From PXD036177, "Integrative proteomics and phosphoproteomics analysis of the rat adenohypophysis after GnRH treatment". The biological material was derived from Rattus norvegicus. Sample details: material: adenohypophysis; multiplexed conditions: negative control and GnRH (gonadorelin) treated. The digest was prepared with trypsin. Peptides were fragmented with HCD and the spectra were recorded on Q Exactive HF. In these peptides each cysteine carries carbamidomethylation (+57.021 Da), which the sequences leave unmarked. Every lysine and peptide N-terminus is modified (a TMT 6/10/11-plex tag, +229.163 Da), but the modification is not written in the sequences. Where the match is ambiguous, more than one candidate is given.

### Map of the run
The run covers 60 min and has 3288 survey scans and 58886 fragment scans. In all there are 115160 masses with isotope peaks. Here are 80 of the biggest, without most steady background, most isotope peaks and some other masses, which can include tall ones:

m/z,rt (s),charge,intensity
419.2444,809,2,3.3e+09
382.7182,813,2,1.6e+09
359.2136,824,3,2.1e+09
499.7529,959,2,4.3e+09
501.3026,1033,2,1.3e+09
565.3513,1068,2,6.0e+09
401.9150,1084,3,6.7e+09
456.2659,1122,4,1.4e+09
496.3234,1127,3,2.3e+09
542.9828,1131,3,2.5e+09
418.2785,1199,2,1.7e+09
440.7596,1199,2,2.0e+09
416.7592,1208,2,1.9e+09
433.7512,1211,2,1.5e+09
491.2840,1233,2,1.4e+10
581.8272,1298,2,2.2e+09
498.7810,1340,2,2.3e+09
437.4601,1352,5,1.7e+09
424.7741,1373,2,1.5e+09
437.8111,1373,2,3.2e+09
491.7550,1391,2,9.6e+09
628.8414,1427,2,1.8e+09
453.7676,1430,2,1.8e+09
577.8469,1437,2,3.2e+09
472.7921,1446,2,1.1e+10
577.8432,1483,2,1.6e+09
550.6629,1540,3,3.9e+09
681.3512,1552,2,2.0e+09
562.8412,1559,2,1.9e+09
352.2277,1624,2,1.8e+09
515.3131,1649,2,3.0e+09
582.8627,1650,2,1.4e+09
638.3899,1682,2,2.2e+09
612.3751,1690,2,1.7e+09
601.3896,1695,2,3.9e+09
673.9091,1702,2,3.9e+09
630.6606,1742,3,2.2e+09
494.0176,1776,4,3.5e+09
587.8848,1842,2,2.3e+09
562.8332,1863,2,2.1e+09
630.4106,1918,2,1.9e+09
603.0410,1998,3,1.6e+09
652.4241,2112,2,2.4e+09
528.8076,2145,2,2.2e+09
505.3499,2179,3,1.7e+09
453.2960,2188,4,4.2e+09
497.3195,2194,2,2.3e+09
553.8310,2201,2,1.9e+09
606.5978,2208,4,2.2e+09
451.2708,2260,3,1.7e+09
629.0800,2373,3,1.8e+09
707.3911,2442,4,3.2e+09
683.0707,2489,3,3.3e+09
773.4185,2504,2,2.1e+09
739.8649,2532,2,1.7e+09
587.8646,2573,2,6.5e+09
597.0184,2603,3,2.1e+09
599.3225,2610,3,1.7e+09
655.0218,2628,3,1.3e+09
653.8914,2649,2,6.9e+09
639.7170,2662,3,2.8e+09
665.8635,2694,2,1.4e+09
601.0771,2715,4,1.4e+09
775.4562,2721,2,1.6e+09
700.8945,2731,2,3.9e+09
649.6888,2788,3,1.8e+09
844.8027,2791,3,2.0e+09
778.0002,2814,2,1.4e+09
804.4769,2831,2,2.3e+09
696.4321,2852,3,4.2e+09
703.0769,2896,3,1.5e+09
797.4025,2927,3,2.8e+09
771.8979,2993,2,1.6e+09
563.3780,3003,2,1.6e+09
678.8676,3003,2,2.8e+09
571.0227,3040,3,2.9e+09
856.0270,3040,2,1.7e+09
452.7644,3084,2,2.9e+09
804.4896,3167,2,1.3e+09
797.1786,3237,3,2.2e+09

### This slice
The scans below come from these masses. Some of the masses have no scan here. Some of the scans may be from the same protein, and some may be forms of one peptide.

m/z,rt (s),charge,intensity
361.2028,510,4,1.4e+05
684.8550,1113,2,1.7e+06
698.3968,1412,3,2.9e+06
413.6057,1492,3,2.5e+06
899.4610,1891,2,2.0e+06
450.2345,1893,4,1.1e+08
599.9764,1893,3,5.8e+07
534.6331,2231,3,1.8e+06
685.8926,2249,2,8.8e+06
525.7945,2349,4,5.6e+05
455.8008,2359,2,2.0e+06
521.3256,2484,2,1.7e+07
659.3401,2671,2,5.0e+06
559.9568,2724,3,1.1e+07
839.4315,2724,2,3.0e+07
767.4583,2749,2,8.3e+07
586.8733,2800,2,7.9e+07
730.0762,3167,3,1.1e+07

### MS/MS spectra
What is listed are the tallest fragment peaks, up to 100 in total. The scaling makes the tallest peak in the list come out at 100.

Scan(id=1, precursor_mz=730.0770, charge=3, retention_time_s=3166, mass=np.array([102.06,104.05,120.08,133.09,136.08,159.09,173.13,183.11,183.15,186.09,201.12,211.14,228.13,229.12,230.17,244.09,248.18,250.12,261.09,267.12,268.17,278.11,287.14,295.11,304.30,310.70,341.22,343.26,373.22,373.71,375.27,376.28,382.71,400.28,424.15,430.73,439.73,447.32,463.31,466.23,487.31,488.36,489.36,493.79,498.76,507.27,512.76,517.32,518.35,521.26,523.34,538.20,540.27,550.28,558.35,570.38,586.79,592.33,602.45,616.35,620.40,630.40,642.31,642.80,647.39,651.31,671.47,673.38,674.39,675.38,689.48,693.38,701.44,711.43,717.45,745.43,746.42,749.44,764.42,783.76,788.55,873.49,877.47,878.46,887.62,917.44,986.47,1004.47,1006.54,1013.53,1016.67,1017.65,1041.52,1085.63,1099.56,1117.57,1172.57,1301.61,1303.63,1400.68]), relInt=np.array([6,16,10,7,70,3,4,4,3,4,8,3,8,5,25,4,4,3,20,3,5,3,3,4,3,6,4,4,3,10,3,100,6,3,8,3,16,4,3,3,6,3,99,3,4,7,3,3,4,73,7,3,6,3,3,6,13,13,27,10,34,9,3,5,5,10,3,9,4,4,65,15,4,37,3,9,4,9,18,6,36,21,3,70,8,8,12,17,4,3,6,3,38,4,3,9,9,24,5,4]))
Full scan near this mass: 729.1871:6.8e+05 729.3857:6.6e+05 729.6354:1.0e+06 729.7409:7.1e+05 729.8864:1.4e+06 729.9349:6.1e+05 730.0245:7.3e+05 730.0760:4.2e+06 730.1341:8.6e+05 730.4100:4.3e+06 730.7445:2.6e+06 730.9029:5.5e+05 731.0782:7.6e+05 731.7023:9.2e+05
Labelled peaks: 376.28 = y1; 489.36 = y2; 602.45 = y3; 689.48 = y4; 788.55 = y5; 887.62 = y6; 1016.67 = y7; 592.33 = b4; 693.38 = b5; 764.42 = b6; 878.46 = b7; 1041.52 = b8; 1172.57 = b9; 1301.61 = b10; 1400.68 = b11; 671.47 = y4-H2O; 1013.53 = a8; 173.13 = internal SL-CO; 183.11 = internal SL-H2O; 186.09 = internal AN; 201.12 = internal SL; 229.12 = internal EV; 250.12 = internal NY-CO; 261.09 = internal ME; 267.12 = internal YM-CO; 278.11 = internal NY; 287.14 = internal TAN; 295.11 = internal YM; 424.15 = internal YME; 538.20 = internal NYME; 102.06 = immonium E; 104.05 = immonium M; 136.08 = immonium Y; 230.17 = cleaved tag
First choice: YGAATANYMEVVSLLK, confident
Source protein: Glycerol-3-phosphate dehydrogenase, mitochondrial (Gpd2, P35571)

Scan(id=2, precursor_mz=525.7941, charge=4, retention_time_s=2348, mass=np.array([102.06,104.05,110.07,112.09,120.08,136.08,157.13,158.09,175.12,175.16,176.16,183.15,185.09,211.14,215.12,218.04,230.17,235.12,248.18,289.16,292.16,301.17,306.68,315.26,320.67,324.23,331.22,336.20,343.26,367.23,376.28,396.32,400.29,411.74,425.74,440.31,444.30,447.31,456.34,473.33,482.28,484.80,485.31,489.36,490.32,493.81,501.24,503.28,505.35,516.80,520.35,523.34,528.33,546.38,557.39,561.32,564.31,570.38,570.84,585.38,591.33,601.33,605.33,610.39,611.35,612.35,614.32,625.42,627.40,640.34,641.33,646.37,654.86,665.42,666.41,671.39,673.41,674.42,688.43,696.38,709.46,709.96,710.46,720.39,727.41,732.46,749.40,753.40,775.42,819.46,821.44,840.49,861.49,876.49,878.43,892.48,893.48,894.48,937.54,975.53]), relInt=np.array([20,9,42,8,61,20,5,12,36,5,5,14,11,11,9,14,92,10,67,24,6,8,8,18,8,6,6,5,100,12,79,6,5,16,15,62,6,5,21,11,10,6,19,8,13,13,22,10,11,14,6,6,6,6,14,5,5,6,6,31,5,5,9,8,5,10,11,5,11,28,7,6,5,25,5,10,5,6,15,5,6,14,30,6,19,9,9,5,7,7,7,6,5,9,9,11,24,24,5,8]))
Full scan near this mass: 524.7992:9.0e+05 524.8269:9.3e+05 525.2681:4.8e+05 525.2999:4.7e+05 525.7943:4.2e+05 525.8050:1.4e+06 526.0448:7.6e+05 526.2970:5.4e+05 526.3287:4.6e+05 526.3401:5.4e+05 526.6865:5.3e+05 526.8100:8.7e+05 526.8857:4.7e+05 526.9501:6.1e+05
Labelled peaks: 376.28 = y1; 490.32 = y2; 343.26 = b1; 456.34 = b2; 585.38 = b3; 861.49 = b5; 975.53 = b6; 605.33 = b8²⁺; 654.86 = b9²⁺; 775.42 = y5-NH3; 696.38 = b10-H2O²⁺; 315.26 = a1; 557.39 = a3; 102.06 = immonium E; 110.07 = immonium H; 120.08 = immonium F; 230.17 = cleaved tag
First choice: ILEFENPHVTSNNK, confident
Source protein: Intraflagellar transport protein 22 homolog (Ift22, Q5FVJ7)
Probably mixed in: TILMMGR (2+), giving 175.12 = y1; 444.30 = b2; 688.43 = b4; 720.39 = y6; 819.46 = b5; 876.49 = b6

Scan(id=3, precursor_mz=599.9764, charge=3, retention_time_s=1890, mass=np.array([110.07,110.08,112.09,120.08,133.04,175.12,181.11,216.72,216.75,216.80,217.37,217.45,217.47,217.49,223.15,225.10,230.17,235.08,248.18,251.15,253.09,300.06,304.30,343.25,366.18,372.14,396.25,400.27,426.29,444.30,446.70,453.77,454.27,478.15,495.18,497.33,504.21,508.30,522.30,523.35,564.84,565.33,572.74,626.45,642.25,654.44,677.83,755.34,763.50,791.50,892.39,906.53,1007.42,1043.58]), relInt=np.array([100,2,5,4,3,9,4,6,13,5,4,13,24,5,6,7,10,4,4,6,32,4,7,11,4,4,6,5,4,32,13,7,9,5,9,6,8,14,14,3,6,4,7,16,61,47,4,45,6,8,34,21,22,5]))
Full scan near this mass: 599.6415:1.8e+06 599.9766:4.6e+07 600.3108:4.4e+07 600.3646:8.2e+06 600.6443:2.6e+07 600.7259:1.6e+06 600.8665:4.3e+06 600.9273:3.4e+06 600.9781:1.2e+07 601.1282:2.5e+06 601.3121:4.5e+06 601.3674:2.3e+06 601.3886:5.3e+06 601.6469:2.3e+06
Labelled peaks: 175.12 = y1; 495.18 = y3; 642.25 = y4; 755.34 = y5; 892.39 = y6; 446.70 = y6²⁺; 1007.42 = y7; 504.21 = y7²⁺; 572.74 = y8²⁺; 343.25 = b1; 444.30 = b2; 654.44 = b4; 791.50 = b5; 396.25 = b5²⁺; 906.53 = b6; 453.77 = b6²⁺; 1043.58 = b7; 522.30 = b7²⁺; 478.15 = y3-NH3; 426.29 = b2-H2O; 523.35 = b3-H2O; 626.45 = a4; 223.15 = internal IH-CO; 225.10 = internal HD-CO; 251.15 = internal IH; 253.09 = internal HD; 366.18 = internal IHD; 110.07 = immonium H; 112.09 = immonium R-NH3; 120.08 = immonium F; 133.04 = immonium C(cam); 230.17 = cleaved tag
First choice: LTPIHDHIFCCR, confident
Source protein: Proteasome subunit beta type-6 (Psmb6, P28073)

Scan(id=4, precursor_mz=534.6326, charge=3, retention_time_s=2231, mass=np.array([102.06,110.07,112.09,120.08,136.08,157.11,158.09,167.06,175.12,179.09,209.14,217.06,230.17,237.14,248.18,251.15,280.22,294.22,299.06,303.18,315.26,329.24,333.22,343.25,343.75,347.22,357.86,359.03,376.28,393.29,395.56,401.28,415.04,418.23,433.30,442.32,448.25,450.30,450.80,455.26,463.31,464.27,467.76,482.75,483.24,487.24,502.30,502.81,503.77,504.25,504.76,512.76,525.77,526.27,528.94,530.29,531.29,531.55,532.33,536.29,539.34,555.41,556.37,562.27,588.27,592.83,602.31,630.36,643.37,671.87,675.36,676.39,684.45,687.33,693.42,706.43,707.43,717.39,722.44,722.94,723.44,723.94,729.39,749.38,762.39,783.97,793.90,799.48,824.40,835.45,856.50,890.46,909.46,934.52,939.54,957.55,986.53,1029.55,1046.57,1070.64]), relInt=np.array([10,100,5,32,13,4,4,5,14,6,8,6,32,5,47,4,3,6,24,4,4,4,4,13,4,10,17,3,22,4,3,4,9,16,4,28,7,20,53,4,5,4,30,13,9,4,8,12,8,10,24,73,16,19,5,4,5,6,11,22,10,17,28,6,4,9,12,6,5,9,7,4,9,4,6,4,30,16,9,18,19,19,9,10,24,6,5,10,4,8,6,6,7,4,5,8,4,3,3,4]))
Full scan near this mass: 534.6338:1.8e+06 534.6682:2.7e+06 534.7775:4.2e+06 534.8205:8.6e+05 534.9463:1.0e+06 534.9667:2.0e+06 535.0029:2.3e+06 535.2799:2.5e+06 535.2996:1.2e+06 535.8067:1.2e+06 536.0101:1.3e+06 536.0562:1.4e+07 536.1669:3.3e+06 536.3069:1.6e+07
Labelled peaks: 175.12 = y1; 675.36 = y5; 762.39 = y6; 909.46 = y7; 329.24 = b1; 442.32 = b2; 556.37 = b3; 693.42 = b4; 347.22 = b4²⁺; 464.27 = b6²⁺; 157.11 = y1-H2O; 158.09 = y1-NH3; 539.34 = b3-NH3; 676.39 = b4-NH3; 455.26 = b6-H2O²⁺; 110.07 = immonium H; 112.09 = immonium R-NH3; 120.08 = immonium F; 230.17 = cleaved tag
First choice: VLNHFSIMQQR, confident
Source protein: General transcription factor IIF subunit 1 (Gtf2f1, Q6AY96)

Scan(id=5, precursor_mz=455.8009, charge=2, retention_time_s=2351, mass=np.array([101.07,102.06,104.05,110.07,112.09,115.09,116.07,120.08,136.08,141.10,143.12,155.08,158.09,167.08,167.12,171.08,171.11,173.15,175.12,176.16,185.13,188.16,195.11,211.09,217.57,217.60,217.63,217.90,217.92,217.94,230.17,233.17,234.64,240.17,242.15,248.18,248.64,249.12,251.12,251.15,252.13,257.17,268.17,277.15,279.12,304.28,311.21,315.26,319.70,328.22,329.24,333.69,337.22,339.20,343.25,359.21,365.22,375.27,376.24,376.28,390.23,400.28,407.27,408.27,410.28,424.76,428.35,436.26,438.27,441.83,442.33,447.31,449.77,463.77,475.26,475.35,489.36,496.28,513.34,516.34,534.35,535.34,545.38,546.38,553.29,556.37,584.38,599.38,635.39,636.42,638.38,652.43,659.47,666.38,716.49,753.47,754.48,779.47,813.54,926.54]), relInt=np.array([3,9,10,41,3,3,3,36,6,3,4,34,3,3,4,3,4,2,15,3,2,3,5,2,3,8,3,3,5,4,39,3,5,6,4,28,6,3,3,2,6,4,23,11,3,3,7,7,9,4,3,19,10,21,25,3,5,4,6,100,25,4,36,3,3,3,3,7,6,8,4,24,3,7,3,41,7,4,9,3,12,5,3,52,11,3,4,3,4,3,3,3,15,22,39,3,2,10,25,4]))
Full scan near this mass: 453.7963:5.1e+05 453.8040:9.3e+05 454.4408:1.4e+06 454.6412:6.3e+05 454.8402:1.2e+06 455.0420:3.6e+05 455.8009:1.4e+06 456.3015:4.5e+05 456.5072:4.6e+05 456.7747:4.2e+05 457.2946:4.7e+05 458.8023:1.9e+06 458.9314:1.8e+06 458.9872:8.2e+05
Labelled peaks: -
First choice: unassigned
Seems to contain ions of: EHGLIFMETSAK (4+), giving 376.28 = y1; 447.31 = y2; 496.28 = b2; 534.35 = y3; 553.29 = b3; 635.39 = y4; 666.38 = b4; 779.47 = b5; 926.54 = b6

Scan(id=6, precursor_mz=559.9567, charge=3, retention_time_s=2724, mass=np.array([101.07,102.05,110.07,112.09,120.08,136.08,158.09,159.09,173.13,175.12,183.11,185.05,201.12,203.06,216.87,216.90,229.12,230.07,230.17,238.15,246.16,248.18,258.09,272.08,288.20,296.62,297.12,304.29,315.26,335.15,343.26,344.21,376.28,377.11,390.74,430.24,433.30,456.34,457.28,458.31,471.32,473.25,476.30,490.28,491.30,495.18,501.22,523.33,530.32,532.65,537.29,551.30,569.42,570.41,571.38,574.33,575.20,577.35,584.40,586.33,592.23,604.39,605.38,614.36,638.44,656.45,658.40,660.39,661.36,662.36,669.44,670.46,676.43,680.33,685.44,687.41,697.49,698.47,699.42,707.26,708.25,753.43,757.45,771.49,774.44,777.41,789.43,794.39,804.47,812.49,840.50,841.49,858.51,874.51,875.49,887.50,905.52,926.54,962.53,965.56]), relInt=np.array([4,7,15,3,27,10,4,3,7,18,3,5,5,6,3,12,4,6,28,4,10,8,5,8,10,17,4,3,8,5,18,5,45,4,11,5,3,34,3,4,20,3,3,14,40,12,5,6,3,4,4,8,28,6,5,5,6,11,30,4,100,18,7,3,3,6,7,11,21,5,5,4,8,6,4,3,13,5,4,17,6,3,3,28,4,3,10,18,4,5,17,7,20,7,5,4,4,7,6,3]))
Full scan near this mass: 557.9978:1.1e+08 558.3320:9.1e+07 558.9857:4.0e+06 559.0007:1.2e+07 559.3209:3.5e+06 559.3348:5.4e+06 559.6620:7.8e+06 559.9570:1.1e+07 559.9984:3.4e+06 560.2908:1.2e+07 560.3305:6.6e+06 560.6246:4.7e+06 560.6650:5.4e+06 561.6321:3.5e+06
Labelled peaks: 175.12 = y1; 335.15 = y2; 495.18 = y3; 592.23 = y4; 296.62 = y4²⁺; 707.26 = y5; 343.26 = b1; 456.34 = b2; 569.42 = b3; 656.45 = b4; 771.49 = b5; 858.51 = b6; 158.09 = y1-NH3; 575.20 = y4-NH3; 638.44 = b4-H2O; 840.50 = b6-H2O; 315.26 = a1; 112.09 = immonium R-NH3; 230.17 = cleaved tag
First choice: ILISDSLDPCCR, confident
Source protein: D-3-phosphoglycerate dehydrogenase (Phgdh, O08651)

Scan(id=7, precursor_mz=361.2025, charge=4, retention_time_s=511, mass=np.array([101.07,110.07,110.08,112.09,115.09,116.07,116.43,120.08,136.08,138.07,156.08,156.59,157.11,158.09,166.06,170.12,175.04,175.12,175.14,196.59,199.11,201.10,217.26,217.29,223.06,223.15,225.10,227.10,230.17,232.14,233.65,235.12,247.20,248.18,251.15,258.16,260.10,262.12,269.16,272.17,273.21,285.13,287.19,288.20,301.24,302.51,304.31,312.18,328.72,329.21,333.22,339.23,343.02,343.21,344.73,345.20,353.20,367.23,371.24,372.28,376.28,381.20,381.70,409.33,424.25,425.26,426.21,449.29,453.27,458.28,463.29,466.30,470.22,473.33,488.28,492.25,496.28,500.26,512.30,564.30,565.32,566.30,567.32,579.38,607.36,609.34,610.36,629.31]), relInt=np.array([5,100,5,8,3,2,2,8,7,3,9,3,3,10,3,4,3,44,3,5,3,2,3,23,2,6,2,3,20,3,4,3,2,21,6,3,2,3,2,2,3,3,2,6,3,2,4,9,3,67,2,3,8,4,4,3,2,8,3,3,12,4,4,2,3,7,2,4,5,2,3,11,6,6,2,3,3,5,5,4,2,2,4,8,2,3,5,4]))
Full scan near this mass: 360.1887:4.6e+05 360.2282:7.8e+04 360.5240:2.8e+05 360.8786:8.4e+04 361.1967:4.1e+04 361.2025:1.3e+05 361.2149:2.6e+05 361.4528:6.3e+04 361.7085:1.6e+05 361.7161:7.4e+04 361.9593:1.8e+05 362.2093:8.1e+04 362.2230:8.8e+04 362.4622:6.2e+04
Labelled peaks: 175.12 = y1; 312.18 = y2; 156.59 = y2²⁺; 500.26 = y4; 629.31 = y5; 466.30 = b2; 233.65 = b2²⁺; 579.38 = b3; 157.11 = y1-H2O; 158.09 = y1-NH3; 381.20 = y3-H2O; 301.24 = a1; 110.07 = immonium H; 112.09 = immonium R-NH3; 230.17 = cleaved tag
First choice: VHIHPETSHR, fairly confident
Source protein: Regulator of telomere elongation helicase 1 (Rtel1, Q5RJZ1)

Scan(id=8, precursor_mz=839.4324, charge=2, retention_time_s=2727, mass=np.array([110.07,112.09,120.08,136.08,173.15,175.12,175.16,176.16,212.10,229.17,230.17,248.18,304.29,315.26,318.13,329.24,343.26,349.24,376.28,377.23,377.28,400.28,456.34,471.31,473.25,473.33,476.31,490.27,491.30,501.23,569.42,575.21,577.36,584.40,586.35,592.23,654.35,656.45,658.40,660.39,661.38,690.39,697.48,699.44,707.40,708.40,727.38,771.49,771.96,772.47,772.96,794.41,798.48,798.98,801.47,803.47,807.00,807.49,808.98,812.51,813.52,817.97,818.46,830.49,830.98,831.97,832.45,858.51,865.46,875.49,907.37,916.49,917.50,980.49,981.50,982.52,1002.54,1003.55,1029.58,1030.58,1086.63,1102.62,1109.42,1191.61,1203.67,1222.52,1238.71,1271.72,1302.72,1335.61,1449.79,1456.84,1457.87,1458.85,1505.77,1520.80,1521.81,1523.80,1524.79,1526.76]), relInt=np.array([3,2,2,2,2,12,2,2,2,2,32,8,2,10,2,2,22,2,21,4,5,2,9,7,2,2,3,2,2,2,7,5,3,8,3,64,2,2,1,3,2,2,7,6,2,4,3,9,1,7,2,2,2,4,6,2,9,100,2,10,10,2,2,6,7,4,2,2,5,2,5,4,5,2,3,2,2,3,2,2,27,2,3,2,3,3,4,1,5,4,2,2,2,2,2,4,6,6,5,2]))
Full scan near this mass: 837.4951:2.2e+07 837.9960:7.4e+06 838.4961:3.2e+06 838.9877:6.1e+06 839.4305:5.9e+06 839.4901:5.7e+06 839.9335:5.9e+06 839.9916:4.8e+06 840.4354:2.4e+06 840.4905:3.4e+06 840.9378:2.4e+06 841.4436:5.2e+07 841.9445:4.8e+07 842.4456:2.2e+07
Same neutral mass as scan 6, at another charge and at about the same time. Recurring here: that scan's b1, b2, b3, b4, b5, b6, y1 and y4.
Labelled peaks: 175.12 = y1; 592.23 = y4; 907.37 = y7; 1222.52 = y10; 1335.61 = y11; 343.26 = b1; 456.34 = b2; 569.42 = b3; 656.45 = b4; 771.49 = b5; 858.51 = b6; 1086.63 = b8; 318.13 = y2-NH3; 575.21 = y4-NH3; 315.26 = a1; 112.09 = immonium R-NH3; 230.17 = cleaved tag
First choice: ILISDSLDPCCR, confident
Source protein: D-3-phosphoglycerate dehydrogenase (Phgdh, O08651)

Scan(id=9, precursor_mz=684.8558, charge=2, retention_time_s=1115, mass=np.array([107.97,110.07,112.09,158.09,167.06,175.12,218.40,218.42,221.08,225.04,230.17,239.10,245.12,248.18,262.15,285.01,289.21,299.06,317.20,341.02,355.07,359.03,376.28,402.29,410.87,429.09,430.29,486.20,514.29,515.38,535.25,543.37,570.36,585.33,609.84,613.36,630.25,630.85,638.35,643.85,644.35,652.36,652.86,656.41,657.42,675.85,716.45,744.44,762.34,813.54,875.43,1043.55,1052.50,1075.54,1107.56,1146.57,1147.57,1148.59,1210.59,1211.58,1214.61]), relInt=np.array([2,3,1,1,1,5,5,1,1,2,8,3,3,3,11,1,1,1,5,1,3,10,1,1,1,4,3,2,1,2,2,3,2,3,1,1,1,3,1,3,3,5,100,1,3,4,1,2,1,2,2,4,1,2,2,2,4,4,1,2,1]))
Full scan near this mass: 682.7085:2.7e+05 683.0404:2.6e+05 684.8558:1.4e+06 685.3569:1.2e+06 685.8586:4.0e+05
Labelled peaks: 175.12 = y1; 262.15 = y2; 1052.50 = y9; 317.20 = b1; 430.29 = b2; 543.37 = b3; 657.42 = b4; 744.44 = b5; 1107.56 = b8; 158.09 = y1-NH3; 245.12 = y2-NH3; 762.34 = y7-CH4SO; 875.43 = y8-CH4SO; 289.21 = a1; 402.29 = a2; 515.38 = a3; 716.45 = a5; 652.86 = precursor-CH4SO²⁺; 675.85 = precursor-H2O²⁺; 112.09 = immonium R-NH3; 230.17 = cleaved tag
First choice: SIINSM[Oxidation]SESR, confident
Source protein: Intraflagellar transport protein 22 homolog (Ift22, Q5FVJ7)

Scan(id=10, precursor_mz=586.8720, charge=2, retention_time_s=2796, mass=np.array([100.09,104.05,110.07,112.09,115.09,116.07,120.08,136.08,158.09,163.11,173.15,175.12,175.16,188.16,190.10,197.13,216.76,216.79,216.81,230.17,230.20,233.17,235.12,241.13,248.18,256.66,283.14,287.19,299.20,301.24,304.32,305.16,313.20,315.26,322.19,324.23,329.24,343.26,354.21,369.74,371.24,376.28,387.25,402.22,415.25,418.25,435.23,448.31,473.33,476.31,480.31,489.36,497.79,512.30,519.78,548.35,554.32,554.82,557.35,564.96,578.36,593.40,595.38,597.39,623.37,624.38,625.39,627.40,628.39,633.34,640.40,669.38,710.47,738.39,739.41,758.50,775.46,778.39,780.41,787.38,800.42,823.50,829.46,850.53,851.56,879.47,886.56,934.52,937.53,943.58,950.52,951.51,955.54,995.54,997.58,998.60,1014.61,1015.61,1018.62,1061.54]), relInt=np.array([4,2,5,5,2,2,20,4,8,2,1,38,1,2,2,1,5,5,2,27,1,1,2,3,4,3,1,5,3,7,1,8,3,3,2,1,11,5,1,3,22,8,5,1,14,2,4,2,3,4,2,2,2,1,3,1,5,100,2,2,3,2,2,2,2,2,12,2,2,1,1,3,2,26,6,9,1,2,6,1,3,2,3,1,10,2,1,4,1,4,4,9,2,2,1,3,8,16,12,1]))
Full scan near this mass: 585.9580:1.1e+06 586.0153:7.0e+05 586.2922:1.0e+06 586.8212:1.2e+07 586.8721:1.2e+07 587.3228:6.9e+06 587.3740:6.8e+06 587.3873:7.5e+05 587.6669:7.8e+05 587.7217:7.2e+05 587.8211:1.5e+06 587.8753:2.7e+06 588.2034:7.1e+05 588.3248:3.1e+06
Labelled peaks: 175.12 = y1; 322.19 = y2; 548.35 = y4; 758.50 = y6; 886.56 = y7; 287.19 = b1; 415.25 = b2; 512.30 = b3; 625.39 = b4; 851.56 = b6; 158.09 = y1-NH3; 305.16 = y2-NH3; 418.25 = y3-NH3; 371.24 = y6-NH3²⁺; 387.25 = a2; 597.39 = a4; 578.36 = precursor-NH3²⁺; 324.23 = internal PLL; 112.09 = immonium R-NH3; 120.08 = immonium F; 230.17 = cleaved tag
First choice: GQPLLLFR, confident
Source protein: D-3-phosphoglycerate dehydrogenase (Phgdh, O08651)

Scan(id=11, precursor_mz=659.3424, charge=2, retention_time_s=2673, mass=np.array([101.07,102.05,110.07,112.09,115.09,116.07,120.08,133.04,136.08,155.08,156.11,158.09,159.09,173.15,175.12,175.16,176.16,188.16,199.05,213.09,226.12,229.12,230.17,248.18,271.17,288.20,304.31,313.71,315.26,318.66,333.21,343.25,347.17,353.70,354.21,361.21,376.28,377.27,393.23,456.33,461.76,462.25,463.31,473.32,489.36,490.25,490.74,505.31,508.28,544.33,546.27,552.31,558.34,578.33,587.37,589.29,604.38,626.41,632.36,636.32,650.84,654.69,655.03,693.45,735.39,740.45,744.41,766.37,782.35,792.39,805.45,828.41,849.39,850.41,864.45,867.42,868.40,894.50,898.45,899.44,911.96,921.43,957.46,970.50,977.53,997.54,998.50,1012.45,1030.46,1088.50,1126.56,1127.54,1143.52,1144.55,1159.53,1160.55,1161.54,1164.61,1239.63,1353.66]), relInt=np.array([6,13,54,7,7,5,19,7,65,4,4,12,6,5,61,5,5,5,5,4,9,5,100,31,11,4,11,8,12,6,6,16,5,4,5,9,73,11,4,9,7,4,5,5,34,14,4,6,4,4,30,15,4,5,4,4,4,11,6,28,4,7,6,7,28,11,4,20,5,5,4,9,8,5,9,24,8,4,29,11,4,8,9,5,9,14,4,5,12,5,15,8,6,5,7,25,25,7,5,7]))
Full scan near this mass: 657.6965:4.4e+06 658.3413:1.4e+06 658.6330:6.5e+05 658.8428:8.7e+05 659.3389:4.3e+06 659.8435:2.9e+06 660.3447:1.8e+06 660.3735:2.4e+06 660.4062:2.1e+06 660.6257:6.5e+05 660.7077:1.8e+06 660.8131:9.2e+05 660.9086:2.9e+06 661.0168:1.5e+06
Labelled peaks: 175.12 = y1; 288.20 = y2; 552.31 = y4; 957.46 = y7; 361.21 = b1; 490.25 = b2; 766.37 = b4; 867.42 = b5; 1030.46 = b6; 158.09 = y1-NH3; 271.17 = y2-NH3; 849.39 = b5-H2O; 1012.45 = b6-H2O; 333.21 = a1; 462.25 = a2; 102.05 = immonium E; 112.09 = immonium R-NH3; 120.08 = immonium F; 136.08 = immonium Y; 230.17 = cleaved tag
First choice: MEFETYLR, confident
Source protein: XPC complex subunit, DNA damage recognition and repair factor (Xpc, D4A3D8)

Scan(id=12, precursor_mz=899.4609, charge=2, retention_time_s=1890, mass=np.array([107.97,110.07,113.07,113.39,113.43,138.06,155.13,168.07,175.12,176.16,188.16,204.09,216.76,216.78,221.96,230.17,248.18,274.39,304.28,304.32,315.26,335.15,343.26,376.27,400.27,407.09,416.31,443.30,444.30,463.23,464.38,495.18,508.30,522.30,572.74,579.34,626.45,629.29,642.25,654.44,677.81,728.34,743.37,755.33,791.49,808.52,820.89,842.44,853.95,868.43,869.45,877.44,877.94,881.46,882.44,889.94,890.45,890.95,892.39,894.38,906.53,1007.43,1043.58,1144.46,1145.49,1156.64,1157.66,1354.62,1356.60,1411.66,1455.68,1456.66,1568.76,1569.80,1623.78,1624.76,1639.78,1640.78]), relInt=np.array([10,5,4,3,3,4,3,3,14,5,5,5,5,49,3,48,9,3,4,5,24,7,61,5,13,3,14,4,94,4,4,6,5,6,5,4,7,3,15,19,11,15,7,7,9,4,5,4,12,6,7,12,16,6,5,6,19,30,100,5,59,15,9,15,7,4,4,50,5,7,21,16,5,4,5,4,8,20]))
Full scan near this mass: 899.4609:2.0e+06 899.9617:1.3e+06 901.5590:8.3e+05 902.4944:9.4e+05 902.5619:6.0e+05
The same neutral mass as scan 3, at another charge and at about the same time. Recurring here: that scan's b7²⁺, y1, y3, y4, y5, y6, y7 and y8²⁺.
Labelled peaks: 175.12 = y1; 335.15 = y2; 495.18 = y3; 642.25 = y4; 755.33 = y5; 892.39 = y6; 1007.43 = y7; 1144.46 = y8; 572.74 = y8²⁺; 629.29 = y9²⁺; 1354.62 = y10; 677.81 = y10²⁺; 1455.68 = y11; 728.34 = y11²⁺; 343.26 = b1; 444.30 = b2; 654.44 = b4; 791.49 = b5; 906.53 = b6; 1043.58 = b7; 522.30 = b7²⁺; 1623.78 = b11; 315.26 = a1; 416.31 = a2; 626.45 = a4; 890.45 = precursor-H2O²⁺; 890.95 = precursor-NH3²⁺; 110.07 = immonium H; 230.17 = cleaved tag
First choice: LTPIHDHIFCCR, confident
Source protein: Proteasome subunit beta type-6 (Psmb6, P28073)

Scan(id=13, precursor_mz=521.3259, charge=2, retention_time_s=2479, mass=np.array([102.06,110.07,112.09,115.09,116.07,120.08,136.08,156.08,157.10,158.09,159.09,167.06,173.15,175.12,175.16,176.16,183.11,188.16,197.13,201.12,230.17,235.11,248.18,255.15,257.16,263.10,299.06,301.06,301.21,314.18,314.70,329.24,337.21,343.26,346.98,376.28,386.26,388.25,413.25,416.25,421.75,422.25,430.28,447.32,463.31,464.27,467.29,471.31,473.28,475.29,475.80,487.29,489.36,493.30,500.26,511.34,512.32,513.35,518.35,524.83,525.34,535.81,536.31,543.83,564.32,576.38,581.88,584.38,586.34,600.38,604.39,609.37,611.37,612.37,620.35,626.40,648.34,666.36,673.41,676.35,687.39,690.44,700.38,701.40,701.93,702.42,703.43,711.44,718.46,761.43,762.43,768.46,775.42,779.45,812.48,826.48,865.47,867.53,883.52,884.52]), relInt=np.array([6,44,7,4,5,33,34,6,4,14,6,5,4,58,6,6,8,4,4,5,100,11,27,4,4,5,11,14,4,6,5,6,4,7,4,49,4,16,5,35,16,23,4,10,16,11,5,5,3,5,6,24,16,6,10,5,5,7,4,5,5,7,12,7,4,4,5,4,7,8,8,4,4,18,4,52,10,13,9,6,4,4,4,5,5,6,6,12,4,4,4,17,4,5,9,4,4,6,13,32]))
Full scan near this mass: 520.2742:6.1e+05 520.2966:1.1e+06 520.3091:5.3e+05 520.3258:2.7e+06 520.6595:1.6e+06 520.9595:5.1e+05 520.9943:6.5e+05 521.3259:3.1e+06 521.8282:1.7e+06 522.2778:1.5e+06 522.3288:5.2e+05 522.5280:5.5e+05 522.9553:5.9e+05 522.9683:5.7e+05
Labelled peaks: 175.12 = y1; 430.28 = y4; 626.40 = y6; 416.25 = b1; 612.37 = b3; 711.44 = b4; 768.46 = b5; 867.53 = b6; 158.09 = y1-NH3; 257.16 = y2-NH3; 314.18 = y3-NH3; 413.25 = y4-NH3; 609.37 = y6-NH3; 388.25 = a1; 584.38 = a3; 512.32 = precursor-H2O²⁺; 112.09 = immonium R-NH3; 159.09 = immonium W; 230.17 = cleaved tag
First choice: WPVVGVR, fairly confident
Source protein: Glycerol-3-phosphate dehydrogenase, mitochondrial (Gpd2, P35571)

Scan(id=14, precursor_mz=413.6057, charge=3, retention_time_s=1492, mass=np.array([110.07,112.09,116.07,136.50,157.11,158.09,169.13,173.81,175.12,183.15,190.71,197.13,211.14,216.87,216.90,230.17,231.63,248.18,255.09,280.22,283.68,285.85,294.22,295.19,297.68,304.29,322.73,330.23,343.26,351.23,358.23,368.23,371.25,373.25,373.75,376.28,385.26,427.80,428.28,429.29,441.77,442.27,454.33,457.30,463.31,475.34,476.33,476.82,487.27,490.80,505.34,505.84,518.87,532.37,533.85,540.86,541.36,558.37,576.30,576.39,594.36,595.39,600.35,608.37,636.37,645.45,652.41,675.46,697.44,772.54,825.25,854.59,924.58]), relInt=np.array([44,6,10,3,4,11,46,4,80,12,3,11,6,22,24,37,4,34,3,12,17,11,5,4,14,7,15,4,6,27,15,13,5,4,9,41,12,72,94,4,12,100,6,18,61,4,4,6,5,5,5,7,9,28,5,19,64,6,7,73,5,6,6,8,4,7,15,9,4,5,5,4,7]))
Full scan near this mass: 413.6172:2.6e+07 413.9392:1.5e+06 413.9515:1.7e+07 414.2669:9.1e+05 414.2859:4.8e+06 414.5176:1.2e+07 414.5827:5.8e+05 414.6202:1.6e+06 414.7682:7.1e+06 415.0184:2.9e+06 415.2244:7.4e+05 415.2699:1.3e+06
Labelled peaks: 376.28 = y1; 475.34 = y2; 532.37 = y3; 645.45 = y4; 358.23 = b1; 457.30 = b2; 594.36 = b3; 297.68 = b3²⁺; 330.23 = a1; 110.07 = immonium H; 230.17 = cleaved tag
First choice: QVHLGVK, fairly confident
Source protein: Carboxypeptidase M (Cpm, A6IGT0)

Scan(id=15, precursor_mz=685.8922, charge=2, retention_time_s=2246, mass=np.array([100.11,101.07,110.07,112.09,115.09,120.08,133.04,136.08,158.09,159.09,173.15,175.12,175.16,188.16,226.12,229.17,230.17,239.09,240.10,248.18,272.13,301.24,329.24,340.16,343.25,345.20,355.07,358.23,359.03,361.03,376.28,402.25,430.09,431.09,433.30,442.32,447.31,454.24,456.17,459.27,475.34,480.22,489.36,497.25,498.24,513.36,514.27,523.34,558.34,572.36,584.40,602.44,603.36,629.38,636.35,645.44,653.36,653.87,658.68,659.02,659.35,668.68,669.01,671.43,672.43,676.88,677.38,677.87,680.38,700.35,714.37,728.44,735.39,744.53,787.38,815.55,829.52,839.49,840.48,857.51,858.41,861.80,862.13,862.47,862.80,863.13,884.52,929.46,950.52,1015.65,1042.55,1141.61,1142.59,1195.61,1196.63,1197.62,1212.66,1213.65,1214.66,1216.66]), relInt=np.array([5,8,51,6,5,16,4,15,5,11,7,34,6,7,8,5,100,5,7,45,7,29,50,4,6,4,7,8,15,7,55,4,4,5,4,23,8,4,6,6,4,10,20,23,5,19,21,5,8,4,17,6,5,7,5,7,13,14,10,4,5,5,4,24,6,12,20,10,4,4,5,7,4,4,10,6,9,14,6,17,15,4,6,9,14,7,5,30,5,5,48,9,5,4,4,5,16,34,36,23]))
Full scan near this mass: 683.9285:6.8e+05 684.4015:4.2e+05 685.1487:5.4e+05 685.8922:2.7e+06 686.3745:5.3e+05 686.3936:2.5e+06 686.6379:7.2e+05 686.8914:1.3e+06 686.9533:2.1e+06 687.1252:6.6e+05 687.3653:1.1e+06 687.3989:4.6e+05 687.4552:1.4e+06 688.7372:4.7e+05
Labelled peaks: 175.12 = y1; 514.27 = y4; 700.35 = y5; 787.38 = y6; 929.46 = y8; 1042.55 = y9; 329.24 = b1; 442.32 = b2; 513.36 = b3; 584.40 = b4; 671.43 = b5; 857.51 = b6; 158.09 = y1-NH3; 272.13 = y2-NH3; 497.25 = y4-NH3; 839.49 = b6-H2O; 301.24 = a1; 829.52 = a6; 676.88 = precursor-H2O²⁺; 677.38 = precursor-NH3²⁺; 340.16 = internal PQN; 101.07 = immonium Q; 112.09 = immonium R-NH3; 159.09 = immonium W; 230.17 = cleaved tag
First choice: VLAASWPQNR, confident
Source protein: XPC complex subunit, DNA damage recognition and repair factor (Xpc, D4A3D8)

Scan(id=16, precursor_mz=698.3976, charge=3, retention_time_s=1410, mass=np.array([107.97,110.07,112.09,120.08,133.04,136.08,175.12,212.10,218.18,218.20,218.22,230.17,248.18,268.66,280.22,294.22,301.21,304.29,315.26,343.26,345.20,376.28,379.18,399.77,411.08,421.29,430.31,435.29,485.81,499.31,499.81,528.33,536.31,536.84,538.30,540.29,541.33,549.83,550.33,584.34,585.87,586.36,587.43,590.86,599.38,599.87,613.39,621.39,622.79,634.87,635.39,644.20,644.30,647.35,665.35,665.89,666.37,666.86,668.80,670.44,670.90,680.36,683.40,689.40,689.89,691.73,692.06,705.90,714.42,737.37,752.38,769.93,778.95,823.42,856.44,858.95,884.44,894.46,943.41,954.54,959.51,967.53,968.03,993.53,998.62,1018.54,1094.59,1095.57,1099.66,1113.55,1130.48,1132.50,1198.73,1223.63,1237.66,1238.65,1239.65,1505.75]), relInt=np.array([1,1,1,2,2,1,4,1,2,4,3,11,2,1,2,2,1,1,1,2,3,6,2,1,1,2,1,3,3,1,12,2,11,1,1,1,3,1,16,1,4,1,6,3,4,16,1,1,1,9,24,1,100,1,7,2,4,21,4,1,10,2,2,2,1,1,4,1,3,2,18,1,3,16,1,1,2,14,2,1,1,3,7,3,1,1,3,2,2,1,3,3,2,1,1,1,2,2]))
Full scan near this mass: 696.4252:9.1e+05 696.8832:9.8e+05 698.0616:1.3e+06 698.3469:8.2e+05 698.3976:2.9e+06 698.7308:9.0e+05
Labelled peaks: 376.28 = y1; 536.31 = y2; 268.66 = y2²⁺; 665.35 = y3; 752.38 = y4; 823.42 = y5; 894.46 = y6; 993.53 = y7; 1094.59 = y8; 1223.63 = y9; 1505.75 = y12; 587.43 = b1; 294.22 = b1²⁺; 399.77 = b3²⁺; 435.29 = b4²⁺; 998.62 = b5; 499.81 = b5²⁺; 1099.66 = b6; 550.33 = b6²⁺; 1198.73 = b7; 599.87 = b7²⁺; 635.39 = b8²⁺; 670.90 = b9²⁺; 714.42 = b10²⁺; 778.95 = b11²⁺; 858.95 = b12²⁺; 647.35 = y3-H2O; 541.33 = b6-H2O²⁺; 590.86 = b7-H2O²⁺; 705.90 = b10-NH3²⁺; 769.93 = b11-H2O²⁺; 692.06 = precursor-H2O³⁺; 212.10 = internal PN; 133.04 = immonium C(cam); 230.17 = cleaved tag
First choice: KPNAETVAASECK as its M+1 isotope, confident
Source protein: Wings apart-like protein homolog (Wapl, D4ADT3)

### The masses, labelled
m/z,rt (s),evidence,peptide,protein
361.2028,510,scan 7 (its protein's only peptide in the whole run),VHIHPETSHR,Rtel1 (rests on one peptide)
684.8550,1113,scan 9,SIINSM[Oxidation]SESR,Ift22
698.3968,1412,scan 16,KPNAETVAASECK as its M+1 isotope,Wapl
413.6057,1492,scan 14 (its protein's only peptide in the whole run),QVHLGVK,Cpm (rests on one peptide)
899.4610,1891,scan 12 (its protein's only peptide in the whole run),LTPIHDHIFCCR,Psmb6 (rests on one peptide)
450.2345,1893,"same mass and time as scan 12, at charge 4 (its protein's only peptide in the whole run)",LTPIHDHIFCCR,Psmb6 (rests on one peptide)
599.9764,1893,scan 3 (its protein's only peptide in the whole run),LTPIHDHIFCCR,Psmb6 (rests on one peptide)
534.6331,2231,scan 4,VLNHFSIMQQR,Gtf2f1
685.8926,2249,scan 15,VLAASWPQNR,Xpc
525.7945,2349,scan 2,ILEFENPHVTSNNK,Ift22
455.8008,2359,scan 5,unknown,-
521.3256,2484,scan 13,WPVVGVR,Gpd2
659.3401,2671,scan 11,MEFETYLR,Xpc
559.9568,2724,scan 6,ILISDSLDPCCR,Phgdh
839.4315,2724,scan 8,ILISDSLDPCCR,Phgdh
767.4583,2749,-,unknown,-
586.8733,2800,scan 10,GQPLLLFR,Phgdh
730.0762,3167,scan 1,YGAATANYMEVVSLLK,Gpd2

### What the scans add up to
- Scans 1 and 13: 2 peptides of Glycerol-3-phosphate dehydrogenase, mitochondrial (Gpd2, P35571). These scans cover residues 239-254 and 519-525 of its 727 residues.
- Scans 2 and 9: 2 peptides of Intraflagellar transport protein 22 homolog (Ift22, Q5FVJ7). These scans cover residues 40-53 and 167-176 of its 185 residues.
- Scans 6, 8 and 10: 2 peptides of D-3-phosphoglycerate dehydrogenase (Phgdh, O08651). These scans cover residues 9-20 and 462-469 of its 533 residues.
- Scans 11 and 15: 2 peptides of XPC complex subunit, DNA damage recognition and repair factor (Xpc, D4A3D8). These scans cover residues 268-275 and 980-989 of its 1020 residues.